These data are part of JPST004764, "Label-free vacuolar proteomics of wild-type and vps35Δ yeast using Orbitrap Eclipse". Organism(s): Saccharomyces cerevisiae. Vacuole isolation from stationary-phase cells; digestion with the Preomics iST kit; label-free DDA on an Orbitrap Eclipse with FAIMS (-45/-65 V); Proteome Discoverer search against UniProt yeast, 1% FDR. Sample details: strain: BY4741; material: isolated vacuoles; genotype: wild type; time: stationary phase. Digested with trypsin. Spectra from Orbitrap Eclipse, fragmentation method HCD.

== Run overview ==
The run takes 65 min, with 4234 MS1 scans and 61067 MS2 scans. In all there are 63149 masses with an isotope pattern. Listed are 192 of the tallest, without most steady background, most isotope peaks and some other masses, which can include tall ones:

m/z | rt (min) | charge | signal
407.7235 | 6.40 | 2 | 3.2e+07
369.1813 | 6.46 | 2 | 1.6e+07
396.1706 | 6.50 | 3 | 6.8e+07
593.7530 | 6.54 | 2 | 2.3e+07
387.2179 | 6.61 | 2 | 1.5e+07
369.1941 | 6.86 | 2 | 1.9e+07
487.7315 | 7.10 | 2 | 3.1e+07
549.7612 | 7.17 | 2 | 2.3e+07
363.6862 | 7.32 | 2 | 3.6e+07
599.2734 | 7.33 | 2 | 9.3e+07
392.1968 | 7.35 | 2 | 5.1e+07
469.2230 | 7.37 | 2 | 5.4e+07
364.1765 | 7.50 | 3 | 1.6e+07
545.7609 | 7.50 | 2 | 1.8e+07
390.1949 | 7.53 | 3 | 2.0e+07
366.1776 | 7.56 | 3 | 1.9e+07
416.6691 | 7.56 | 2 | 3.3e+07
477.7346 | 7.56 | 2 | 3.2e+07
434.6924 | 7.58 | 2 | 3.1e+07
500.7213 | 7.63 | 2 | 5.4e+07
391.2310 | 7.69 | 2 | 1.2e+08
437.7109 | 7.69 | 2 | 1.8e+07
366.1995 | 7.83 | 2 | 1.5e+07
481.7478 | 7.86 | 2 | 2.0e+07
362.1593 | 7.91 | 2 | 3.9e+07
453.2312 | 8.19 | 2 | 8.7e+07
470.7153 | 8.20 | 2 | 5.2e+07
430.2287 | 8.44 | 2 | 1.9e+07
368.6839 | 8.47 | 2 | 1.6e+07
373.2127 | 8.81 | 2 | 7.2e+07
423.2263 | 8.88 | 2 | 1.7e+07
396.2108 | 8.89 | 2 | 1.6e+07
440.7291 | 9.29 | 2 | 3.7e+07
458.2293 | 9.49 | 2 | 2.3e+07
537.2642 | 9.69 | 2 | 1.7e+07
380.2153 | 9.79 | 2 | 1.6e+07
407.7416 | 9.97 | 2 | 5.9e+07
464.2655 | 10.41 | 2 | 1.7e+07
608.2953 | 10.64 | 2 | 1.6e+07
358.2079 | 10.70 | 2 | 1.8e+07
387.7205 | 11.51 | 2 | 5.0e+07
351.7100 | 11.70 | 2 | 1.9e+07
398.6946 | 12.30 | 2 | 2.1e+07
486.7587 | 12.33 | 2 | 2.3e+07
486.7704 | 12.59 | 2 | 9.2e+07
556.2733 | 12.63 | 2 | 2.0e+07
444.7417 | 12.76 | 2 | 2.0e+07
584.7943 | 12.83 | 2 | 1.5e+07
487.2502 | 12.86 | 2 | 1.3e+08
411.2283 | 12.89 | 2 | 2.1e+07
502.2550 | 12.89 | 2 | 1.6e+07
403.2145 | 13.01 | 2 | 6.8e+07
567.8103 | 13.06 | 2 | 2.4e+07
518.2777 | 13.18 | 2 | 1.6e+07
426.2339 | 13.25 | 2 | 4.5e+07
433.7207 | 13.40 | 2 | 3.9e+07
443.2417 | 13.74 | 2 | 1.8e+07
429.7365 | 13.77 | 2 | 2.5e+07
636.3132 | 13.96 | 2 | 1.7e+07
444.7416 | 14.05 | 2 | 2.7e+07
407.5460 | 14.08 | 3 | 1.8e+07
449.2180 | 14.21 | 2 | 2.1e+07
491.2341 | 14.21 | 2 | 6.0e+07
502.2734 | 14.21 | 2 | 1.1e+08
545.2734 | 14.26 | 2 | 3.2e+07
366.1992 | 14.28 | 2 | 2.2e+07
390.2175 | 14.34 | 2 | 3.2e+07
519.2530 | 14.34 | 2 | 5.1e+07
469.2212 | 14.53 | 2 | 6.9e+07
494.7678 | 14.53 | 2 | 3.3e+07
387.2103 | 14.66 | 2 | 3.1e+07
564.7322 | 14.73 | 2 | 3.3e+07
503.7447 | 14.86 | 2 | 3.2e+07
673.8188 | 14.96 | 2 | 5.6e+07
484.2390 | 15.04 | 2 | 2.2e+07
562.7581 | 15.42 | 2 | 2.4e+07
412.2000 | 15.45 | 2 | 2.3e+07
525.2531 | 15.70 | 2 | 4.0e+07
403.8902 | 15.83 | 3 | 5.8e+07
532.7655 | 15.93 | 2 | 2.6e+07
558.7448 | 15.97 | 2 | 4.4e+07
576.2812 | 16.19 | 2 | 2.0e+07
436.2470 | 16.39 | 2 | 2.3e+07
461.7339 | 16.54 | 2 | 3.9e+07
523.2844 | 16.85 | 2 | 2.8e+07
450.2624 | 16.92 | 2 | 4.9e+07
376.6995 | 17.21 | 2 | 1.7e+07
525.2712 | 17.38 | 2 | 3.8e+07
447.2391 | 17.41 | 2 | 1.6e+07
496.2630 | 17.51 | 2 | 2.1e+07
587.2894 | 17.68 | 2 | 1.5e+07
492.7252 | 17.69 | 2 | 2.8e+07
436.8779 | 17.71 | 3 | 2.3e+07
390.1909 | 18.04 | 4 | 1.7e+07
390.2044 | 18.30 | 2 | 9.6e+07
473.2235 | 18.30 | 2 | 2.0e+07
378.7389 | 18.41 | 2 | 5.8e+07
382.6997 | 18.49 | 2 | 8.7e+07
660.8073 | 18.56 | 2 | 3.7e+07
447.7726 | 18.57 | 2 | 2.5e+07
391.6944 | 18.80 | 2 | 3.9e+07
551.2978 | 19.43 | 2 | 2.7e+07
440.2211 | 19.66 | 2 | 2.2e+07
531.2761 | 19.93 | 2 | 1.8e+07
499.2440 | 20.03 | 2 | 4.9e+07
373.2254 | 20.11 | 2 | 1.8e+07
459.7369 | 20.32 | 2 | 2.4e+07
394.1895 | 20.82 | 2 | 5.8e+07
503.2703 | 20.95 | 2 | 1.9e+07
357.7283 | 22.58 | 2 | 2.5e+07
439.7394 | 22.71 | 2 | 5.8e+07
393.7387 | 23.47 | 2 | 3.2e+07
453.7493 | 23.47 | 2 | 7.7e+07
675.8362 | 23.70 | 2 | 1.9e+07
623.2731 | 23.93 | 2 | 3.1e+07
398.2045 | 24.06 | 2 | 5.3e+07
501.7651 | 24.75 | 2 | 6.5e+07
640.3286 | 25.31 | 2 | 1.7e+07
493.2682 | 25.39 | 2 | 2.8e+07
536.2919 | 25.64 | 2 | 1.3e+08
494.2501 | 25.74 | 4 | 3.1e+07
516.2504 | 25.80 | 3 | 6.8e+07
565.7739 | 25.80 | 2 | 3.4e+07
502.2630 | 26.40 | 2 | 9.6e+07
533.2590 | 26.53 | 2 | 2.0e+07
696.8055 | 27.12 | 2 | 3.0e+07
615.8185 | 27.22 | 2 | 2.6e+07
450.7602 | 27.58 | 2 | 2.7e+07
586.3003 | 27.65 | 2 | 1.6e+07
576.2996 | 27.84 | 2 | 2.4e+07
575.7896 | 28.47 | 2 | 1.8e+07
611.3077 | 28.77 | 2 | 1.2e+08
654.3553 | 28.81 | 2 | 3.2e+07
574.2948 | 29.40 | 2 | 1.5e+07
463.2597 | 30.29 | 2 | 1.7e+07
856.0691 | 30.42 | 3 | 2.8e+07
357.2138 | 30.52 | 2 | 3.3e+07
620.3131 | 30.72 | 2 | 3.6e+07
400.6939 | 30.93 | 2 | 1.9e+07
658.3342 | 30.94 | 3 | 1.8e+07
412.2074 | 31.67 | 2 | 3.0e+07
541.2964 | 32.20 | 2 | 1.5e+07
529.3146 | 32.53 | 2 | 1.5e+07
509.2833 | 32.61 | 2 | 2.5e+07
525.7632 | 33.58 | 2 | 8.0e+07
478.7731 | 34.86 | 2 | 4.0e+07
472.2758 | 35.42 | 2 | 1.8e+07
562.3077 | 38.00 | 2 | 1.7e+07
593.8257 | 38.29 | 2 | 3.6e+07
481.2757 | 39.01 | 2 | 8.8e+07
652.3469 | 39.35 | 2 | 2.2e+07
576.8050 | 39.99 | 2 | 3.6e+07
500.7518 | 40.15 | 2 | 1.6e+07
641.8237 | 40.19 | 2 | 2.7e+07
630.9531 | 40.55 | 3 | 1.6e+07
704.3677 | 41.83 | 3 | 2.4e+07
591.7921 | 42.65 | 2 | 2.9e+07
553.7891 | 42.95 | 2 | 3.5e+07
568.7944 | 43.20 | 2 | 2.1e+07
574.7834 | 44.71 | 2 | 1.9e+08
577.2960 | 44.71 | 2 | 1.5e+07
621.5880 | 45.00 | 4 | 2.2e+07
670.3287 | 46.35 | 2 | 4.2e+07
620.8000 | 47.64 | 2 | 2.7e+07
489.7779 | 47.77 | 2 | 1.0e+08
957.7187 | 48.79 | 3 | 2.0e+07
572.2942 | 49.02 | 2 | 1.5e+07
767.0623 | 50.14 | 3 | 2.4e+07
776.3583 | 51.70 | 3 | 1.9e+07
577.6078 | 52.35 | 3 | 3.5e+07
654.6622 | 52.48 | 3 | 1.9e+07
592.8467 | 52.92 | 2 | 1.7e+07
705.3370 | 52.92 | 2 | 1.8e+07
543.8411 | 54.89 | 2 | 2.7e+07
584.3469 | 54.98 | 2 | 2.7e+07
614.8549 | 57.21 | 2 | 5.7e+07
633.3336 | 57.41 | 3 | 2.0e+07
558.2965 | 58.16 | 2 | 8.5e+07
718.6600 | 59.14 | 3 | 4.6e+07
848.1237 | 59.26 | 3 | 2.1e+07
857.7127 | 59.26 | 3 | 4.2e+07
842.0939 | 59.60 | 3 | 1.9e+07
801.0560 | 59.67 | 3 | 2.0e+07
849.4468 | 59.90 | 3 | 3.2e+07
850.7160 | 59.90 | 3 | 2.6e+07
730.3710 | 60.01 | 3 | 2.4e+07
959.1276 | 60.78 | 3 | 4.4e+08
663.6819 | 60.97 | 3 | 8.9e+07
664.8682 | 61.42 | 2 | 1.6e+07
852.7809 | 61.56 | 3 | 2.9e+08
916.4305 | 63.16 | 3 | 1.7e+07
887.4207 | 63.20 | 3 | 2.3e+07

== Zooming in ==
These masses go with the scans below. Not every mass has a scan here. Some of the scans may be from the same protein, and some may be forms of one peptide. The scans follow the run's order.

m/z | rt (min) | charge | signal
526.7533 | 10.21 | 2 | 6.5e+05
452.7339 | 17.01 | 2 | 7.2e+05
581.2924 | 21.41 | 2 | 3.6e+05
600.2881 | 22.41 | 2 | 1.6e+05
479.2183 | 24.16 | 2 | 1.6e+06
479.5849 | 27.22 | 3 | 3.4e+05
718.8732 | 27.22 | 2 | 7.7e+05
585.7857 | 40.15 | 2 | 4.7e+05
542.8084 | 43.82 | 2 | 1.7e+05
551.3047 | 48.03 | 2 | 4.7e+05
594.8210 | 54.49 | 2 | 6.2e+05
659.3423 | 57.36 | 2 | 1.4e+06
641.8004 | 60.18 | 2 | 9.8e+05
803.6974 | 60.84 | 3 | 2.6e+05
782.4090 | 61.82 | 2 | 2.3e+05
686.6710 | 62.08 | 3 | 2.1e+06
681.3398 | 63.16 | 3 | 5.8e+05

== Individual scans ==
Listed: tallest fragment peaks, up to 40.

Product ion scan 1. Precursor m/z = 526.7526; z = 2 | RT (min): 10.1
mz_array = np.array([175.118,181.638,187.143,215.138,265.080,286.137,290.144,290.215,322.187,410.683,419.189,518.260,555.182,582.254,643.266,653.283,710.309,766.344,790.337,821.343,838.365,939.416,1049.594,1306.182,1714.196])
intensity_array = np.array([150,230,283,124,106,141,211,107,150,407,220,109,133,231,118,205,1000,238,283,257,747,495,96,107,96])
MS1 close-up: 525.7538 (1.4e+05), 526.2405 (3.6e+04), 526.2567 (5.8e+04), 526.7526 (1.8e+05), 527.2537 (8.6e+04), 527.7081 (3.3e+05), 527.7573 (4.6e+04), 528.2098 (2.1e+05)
Candidate: ITQGAYEDR (prob. 0.99)
Fragment matches: y1 175.118, a2 187.143, b2 215.138, y2 290.144, y7-H2O++ 410.683, y3 419.189, y4 582.254, y5 653.283, y6 710.309, y7-NH3 821.343, y7 838.365, y8 939.416

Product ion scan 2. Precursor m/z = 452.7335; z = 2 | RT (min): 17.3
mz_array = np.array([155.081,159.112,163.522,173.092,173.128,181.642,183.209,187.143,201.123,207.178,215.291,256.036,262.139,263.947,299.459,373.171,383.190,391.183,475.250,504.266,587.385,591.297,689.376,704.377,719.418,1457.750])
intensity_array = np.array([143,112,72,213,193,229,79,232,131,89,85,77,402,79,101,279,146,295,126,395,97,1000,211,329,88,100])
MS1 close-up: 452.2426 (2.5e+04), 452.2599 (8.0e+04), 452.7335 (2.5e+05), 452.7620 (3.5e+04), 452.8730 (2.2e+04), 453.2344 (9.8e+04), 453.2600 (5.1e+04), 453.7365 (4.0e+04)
Candidate: EALSIEDK (prob. 0.99)
Fragment matches: a2 173.092, int. LS-CO 173.128, int. LS 201.123, y2 262.139, y3-H2O 373.171, b4-H2O 383.190, y3 391.183, y4 504.266, y5 591.297, y6 704.377

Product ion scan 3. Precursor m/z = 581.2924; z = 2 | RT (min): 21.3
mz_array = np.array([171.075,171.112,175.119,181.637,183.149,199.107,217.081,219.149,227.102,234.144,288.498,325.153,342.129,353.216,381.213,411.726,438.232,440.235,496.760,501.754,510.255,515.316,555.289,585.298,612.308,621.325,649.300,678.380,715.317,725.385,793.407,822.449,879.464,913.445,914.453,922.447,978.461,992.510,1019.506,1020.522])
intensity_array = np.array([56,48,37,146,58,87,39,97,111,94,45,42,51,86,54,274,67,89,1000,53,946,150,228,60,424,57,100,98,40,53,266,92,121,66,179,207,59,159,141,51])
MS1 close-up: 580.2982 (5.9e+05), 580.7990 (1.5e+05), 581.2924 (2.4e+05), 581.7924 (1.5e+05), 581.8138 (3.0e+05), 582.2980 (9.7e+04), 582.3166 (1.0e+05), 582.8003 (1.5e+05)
Candidate: AAPEDYPAISK (prob. 0.99)
Fragment matches: y2 234.144, int. PED 342.129, y9++ 510.255, y5 515.316, y6 678.380, y7 793.407, y8 922.447, y9 1019.506

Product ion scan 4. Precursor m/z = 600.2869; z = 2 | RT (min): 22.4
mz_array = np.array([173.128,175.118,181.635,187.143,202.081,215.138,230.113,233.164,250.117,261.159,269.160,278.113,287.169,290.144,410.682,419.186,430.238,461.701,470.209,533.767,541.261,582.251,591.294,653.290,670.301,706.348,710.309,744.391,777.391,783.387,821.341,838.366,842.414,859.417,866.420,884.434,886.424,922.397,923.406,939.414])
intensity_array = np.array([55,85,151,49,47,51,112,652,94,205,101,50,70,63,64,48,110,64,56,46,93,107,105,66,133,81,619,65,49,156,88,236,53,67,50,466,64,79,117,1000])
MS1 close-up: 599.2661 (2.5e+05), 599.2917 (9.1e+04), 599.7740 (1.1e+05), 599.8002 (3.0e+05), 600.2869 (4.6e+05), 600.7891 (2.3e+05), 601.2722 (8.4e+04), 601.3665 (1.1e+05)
Against scan 1, the neutral mass is about 147.07 Da heavier. Shared peaks include that scan's y1, y2, y3, y4, y5, y6, y7 and y8.
Candidate: FITQGAYEDR (prob. 0.99)
Fragment matches: y1 175.118, int. IT-CO 187.143, int. IT 215.138, int. TQ 230.113, a2 233.164, b2 261.159, y2 290.144, y7-H2O++ 410.682, y3 419.186, y8-NH3++ 461.701, y8++ 470.209, y4 582.251, y5 653.290, y6 710.309, y7-NH3 821.341, y7 838.366, y8-NH3 922.397, y8 939.414

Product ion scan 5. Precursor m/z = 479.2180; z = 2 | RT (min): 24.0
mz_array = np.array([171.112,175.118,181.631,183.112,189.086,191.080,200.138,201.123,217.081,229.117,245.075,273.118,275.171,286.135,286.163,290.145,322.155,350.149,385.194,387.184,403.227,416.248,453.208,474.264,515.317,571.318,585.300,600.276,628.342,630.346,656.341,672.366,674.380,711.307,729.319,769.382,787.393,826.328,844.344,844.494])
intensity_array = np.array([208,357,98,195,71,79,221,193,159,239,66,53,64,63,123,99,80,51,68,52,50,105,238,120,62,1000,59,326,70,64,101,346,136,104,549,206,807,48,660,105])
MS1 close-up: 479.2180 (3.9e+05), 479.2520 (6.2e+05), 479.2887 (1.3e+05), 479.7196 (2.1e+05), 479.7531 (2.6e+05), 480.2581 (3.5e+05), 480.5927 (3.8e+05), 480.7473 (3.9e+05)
Candidate: LDEFYDR (prob. 0.99)
Fragment matches: y1 175.118, a2 201.123, b2 229.117, y2-NH3 273.118, y2 290.145, y3 453.208, y4 600.276, y5-H2O 711.307, y5 729.319, y6-H2O 826.328, y6 844.344

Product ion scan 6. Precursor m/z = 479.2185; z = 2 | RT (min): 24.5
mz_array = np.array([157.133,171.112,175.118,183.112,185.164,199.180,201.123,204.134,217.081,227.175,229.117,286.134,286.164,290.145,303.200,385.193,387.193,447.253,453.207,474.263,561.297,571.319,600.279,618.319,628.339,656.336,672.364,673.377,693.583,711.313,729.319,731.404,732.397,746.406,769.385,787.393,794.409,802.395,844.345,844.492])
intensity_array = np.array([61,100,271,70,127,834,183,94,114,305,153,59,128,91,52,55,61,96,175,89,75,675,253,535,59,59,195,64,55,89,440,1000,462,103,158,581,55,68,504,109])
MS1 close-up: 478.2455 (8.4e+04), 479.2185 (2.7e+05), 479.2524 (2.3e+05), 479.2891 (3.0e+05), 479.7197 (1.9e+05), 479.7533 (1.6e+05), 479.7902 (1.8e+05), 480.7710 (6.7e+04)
Same precursor as scan 5 and at about the same time. Recurring here: scan 5's b2, y1, y2, y3, y4, y5 and y6.
Candidate: LDEFYDR (prob. 0.99)
Fragment matches: y1 175.118, a2 201.123, b2 229.117, y2 290.145, y3 453.207, y4 600.279, y5-H2O 711.313, y5 729.319, y6 844.345

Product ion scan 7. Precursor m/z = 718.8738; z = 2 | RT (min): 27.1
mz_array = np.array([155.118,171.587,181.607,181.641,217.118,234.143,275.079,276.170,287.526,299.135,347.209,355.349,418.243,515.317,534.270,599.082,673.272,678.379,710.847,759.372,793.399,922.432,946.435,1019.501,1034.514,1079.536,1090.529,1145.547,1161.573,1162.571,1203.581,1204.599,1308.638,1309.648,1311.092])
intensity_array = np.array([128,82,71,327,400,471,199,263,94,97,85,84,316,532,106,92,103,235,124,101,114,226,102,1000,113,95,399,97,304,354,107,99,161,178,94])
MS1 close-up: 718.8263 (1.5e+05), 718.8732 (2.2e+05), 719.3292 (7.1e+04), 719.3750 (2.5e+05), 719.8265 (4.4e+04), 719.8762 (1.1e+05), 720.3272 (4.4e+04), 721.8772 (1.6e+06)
Compared with scan 3, the neutral mass is about 275.16 Da heavier. The peaks in common include scan 3's y2, y5, y6 and y7.
Candidate: KFAAPEDYPAISK (prob. 0.99)
Fragment matches: y2-NH3 217.118, y2 234.143, b2 276.170, b3 347.209, b4 418.243, y5 515.317, y6 678.379, b7 759.372, y7 793.399, b8 922.432, b9 1019.501, b10 1090.529, y11 1161.573, y11 M+1 1162.571, b11 1203.581, y12 1308.638, y12 M+1 1309.648

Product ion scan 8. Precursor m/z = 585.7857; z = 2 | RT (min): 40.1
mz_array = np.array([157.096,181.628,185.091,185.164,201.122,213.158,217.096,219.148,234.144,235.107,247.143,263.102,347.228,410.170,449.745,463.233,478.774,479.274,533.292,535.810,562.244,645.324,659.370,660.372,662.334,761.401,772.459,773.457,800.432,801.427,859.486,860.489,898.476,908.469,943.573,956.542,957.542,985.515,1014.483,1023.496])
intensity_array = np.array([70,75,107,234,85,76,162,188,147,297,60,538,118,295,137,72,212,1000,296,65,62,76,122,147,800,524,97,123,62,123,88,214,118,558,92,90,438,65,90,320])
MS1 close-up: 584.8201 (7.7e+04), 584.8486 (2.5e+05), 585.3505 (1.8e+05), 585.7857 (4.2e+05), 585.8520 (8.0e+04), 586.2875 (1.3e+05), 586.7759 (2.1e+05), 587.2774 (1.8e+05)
Candidate: FDFVEGEISK (prob. 0.99)
Fragment matches: int. IS 201.122, int. FV-CO 219.148, y2 234.144, a2 235.107, int. FV 247.143, b2 263.102, y3 347.228, b3 410.170, y5 533.292, y6 662.334, y7 761.401, y8 908.469, y9 1023.496

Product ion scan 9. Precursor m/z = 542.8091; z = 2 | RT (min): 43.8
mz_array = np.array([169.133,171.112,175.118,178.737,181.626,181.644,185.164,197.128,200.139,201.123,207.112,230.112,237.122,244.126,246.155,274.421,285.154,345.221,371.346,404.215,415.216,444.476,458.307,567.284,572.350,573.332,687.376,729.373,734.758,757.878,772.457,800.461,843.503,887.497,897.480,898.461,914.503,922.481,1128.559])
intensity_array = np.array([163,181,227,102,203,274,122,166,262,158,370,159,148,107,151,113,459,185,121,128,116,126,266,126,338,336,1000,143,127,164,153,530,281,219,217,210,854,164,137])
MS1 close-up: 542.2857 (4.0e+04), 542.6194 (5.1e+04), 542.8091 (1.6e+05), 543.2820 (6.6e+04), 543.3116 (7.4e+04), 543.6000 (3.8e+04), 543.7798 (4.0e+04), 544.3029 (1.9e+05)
Candidate: GINLNDLVAR (prob. 0.99)
Fragment matches: b2 171.112, y1 175.118, y2 246.155, b3 285.154, y3 345.221, y4 458.307, y5 573.332, y6 687.376, y7 800.461, y8-NH3 897.480, y8 914.503

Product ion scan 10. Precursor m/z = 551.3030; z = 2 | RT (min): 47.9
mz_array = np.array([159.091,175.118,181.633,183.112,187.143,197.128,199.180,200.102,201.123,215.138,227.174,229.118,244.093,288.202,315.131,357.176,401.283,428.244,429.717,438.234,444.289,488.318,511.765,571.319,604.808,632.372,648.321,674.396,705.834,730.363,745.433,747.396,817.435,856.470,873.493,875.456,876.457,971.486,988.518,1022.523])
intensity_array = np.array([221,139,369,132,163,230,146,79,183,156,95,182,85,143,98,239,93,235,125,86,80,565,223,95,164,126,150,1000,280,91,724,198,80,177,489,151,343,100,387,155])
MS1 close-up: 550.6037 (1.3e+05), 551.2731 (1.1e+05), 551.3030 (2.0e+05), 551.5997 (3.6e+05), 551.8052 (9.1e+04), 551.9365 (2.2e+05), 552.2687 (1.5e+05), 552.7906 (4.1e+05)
Candidate: LDQAWSLLR (prob. 0.99)
Fragment matches: immonium W 159.091, y1 175.118, int. LL-CO 199.180, int. QA 200.102, a2 201.123, int. LL 227.174, b2 229.118, int. DQ 244.093, y2 288.202, int. DQA 315.131, b3 357.176, y3 401.283, y7-H2O++ 428.244, y4 488.318, y5 674.396, y6 745.433, y7-NH3 856.470, y7 873.493, y8-NH3 971.486, y8 988.518

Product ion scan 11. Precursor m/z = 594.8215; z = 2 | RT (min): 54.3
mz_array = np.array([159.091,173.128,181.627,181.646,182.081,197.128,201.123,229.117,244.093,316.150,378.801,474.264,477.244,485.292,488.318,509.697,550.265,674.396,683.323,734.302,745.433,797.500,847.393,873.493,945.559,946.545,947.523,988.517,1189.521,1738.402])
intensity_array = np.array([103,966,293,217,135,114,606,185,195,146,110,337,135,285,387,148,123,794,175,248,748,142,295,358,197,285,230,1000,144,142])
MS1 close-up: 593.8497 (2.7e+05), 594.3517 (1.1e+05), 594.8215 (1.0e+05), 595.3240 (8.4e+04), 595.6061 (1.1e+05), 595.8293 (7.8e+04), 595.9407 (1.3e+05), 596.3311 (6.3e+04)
Compared with scan 10, the neutral mass is about 87.04 Da heavier. Recurring here: that scan's y4, y5, y6, y7 and y8. Shifted by that mass: scan 10's b2 to 316.150 (b3 here).
Candidate: SLDQAWSLLR (prob. 0.99)
Fragment matches: immonium W 159.091, a2 173.128, b2 201.123, int. LD 229.117, int. DQ 244.093, b3 316.150, y4 488.318, y5 674.396, y6 745.433, y7 873.493, y8 988.517

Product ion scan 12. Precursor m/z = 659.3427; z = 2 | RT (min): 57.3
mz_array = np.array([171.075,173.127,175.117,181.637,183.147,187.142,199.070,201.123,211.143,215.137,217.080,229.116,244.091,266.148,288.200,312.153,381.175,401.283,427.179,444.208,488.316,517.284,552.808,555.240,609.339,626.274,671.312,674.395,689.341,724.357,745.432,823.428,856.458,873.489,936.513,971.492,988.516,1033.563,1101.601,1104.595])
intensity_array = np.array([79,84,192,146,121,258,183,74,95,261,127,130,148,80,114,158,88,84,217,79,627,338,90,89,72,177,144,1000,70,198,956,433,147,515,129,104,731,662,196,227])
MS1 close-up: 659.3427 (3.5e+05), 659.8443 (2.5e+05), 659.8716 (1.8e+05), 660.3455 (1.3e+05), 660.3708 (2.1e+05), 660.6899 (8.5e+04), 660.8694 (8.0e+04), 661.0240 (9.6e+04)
Relative to scan 11, this peptide measures about 129.04 Da heavier. The peaks in common include scan 11's y4, y5, y6, y7 and y8.
Candidate: ESLDQAWSLLR (prob. 0.99)
Fragment matches: int. SL-CO 173.127, y1 175.117, b2-H2O 199.070, int. SL 201.123, b2 217.080, int. LD 229.116, int. DQ 244.091, y2 288.200, b3-H2O 312.153, y3 401.283, b4-H2O 427.179, int. SLDQ 444.208, y4 488.316, b5-H2O 555.240, b6-H2O 626.274, y5 674.395, y6 745.432, y7-NH3 856.458, y7 873.489, y8-NH3 971.492, y8 988.516, y9 1101.601

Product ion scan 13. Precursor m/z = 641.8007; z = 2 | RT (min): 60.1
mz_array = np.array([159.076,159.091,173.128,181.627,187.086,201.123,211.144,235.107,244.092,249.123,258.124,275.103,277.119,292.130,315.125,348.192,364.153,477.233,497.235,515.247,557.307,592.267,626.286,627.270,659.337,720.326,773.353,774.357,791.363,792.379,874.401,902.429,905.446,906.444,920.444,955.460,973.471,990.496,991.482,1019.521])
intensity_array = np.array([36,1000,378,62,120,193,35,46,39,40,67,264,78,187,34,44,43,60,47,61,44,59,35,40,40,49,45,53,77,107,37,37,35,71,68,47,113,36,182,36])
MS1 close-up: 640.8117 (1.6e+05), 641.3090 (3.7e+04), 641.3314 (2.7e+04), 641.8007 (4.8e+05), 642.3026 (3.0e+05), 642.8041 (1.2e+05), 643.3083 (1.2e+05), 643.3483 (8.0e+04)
Candidate: TVFESLDQAWS (prob. 0.99)
Fragment matches: immonium W 159.091, a2 173.128, b2 201.123, int. DQ 244.092, int. FE-CO 249.123, int. AW 258.124, int. FE 277.119, y2 292.130, b3 348.192, int. FES 364.153, b4 477.233, b6-H2O 659.337, b7 792.379, b8-H2O 902.429, b8 920.444, b9-H2O 973.471, b9 991.482

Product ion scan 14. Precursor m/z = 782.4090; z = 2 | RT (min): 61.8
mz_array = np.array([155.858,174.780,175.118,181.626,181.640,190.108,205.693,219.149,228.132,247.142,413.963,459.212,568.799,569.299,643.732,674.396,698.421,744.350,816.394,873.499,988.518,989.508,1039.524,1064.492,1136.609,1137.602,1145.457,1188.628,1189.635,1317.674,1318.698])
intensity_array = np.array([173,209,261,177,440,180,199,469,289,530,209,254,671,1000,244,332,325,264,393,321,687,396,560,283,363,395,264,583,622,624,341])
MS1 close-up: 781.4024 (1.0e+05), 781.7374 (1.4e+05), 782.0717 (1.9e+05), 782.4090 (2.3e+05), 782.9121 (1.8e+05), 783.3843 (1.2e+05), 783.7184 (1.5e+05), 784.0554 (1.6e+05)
Relative to scan 12, this peptide measures about 246.13 Da heavier. Shared peaks include scan 12's y1, y5, y7 and y8.
Candidate: VFESLDQAWSLLR (prob. 0.99)
Fragment matches: y1 175.118, a2 219.149, b2 247.142, y5 674.396, y7 873.499, y8 988.518, y10 1188.628, y10 M+1 1189.635, y11 1317.674

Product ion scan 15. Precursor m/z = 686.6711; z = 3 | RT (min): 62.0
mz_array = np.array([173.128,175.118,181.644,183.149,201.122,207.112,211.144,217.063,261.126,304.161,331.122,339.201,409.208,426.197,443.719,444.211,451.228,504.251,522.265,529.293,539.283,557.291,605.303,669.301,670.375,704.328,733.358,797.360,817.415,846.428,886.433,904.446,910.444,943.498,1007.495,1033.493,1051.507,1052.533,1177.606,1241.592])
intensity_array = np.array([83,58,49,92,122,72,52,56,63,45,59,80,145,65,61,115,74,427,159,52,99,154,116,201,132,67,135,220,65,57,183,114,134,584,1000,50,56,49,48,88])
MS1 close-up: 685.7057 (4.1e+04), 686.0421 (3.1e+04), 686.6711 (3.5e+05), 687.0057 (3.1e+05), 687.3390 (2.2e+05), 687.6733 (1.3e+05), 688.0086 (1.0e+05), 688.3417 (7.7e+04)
Candidate: LSGADILM[+15.9949]SFPLQM[+15.9949]AFER (prob. 0.99)
Fragment matches: a2 173.128, y1 175.118, int. PL-CO 183.149, b2 201.122, int. PL 211.144, int. LM[+15.9949] 261.126, y2 304.161, int. SGAD 331.122, int. PLQ 339.201, b5-H2O 426.197, b5 444.211, y3 451.228, y8++ 504.251, y4 522.265, a6 529.293, b6-H2O 539.283, b6 557.291, y5-CH4SO 605.303, y5 669.301, b7 670.375, y6-CH4SO 733.358, y6 797.360, b8 817.415, b9-H2O 886.433, b9 904.446, y7 910.444, y8-CH4SO 943.498, y8 1007.495, b10-H2O 1033.493, b10 1051.507, y10 1241.592

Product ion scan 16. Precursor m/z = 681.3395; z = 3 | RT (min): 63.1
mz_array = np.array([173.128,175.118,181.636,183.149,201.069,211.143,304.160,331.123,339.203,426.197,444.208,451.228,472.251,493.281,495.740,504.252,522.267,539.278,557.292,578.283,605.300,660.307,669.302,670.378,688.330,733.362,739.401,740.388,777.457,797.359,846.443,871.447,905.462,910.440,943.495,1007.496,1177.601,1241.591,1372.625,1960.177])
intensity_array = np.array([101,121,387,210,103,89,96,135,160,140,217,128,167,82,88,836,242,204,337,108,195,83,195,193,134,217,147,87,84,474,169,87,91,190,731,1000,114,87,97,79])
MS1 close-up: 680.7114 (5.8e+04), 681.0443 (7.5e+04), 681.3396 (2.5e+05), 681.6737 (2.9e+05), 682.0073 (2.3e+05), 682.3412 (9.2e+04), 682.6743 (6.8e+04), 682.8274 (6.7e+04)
Relative to scan 15, this peptide measures about 15.99 Da lighter. The peaks in common include that scan's y3, y4, y5, y6, y7, y8, y8++ and y10.
Candidate: LSGADILMSFPLQM[+15.9949]AFER (prob. 0.99)
Fragment matches: a2 173.128, y1 175.118, int. PL-CO 183.149, int. PL 211.143, y2 304.160, int. SGAD 331.123, int. PLQ 339.203, b5-H2O 426.197, b5 444.208, y3 451.228, y8-CH4SO++ 472.251, y8-NH3++ 495.740, y8++ 504.252, y4 522.267, b6-H2O 539.278, b6 557.292, y5-CH4SO 605.300, y5 669.302, b7 670.378, y6-CH4SO 733.362, y6 797.359, y7-CH4SO 846.443, y7 910.440, y8-CH4SO 943.495, y8 1007.496, y10-CH4SO 1177.601, y10 1241.591, y11 1372.625

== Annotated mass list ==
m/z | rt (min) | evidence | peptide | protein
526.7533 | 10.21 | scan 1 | ITQGAYEDR | VMA2
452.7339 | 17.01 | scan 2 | EALSIEDK | VMA2
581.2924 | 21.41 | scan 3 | AAPEDYPAISK | GTT1
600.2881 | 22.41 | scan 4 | FITQGAYEDR | VMA2
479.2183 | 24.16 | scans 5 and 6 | LDEFYDR | VMA2
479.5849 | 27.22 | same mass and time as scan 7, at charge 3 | KFAAPEDYPAISK | GTT1
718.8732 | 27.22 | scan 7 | KFAAPEDYPAISK | GTT1
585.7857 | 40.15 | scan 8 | FDFVEGEISK | GTT1
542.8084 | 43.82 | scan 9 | GINLNDLVAR | PHO86
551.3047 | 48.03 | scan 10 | LDQAWSLLR | VMA2
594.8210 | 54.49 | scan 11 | SLDQAWSLLR | VMA2
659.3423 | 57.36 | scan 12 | ESLDQAWSLLR | VMA2
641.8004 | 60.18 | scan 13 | TVFESLDQAWS | VMA2
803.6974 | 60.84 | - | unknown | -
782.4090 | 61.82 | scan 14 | VFESLDQAWSLLR | VMA2
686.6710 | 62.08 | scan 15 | LSGADILM[+15.9949]SFPLQM[+15.9949]AFER | GTT1
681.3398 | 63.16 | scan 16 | LSGADILMSFPLQM[+15.9949]AFER | GTT1

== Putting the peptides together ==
- Scans 1, 2, 4, 5, 6, 10, 11, 12, 13 and 14: 9 peptides of V-type proton ATPase subunit B (VMA2, P16140). These scans cover residues 423-430, 443-466 and 481-487 of its 517 residues.
- Scans 3, 7, 8, 15 and 16: 4 peptides of Glutathione S-transferase 1 (GTT1, P40582). These scans cover residues 160-169 and 179-209 of its 234 residues.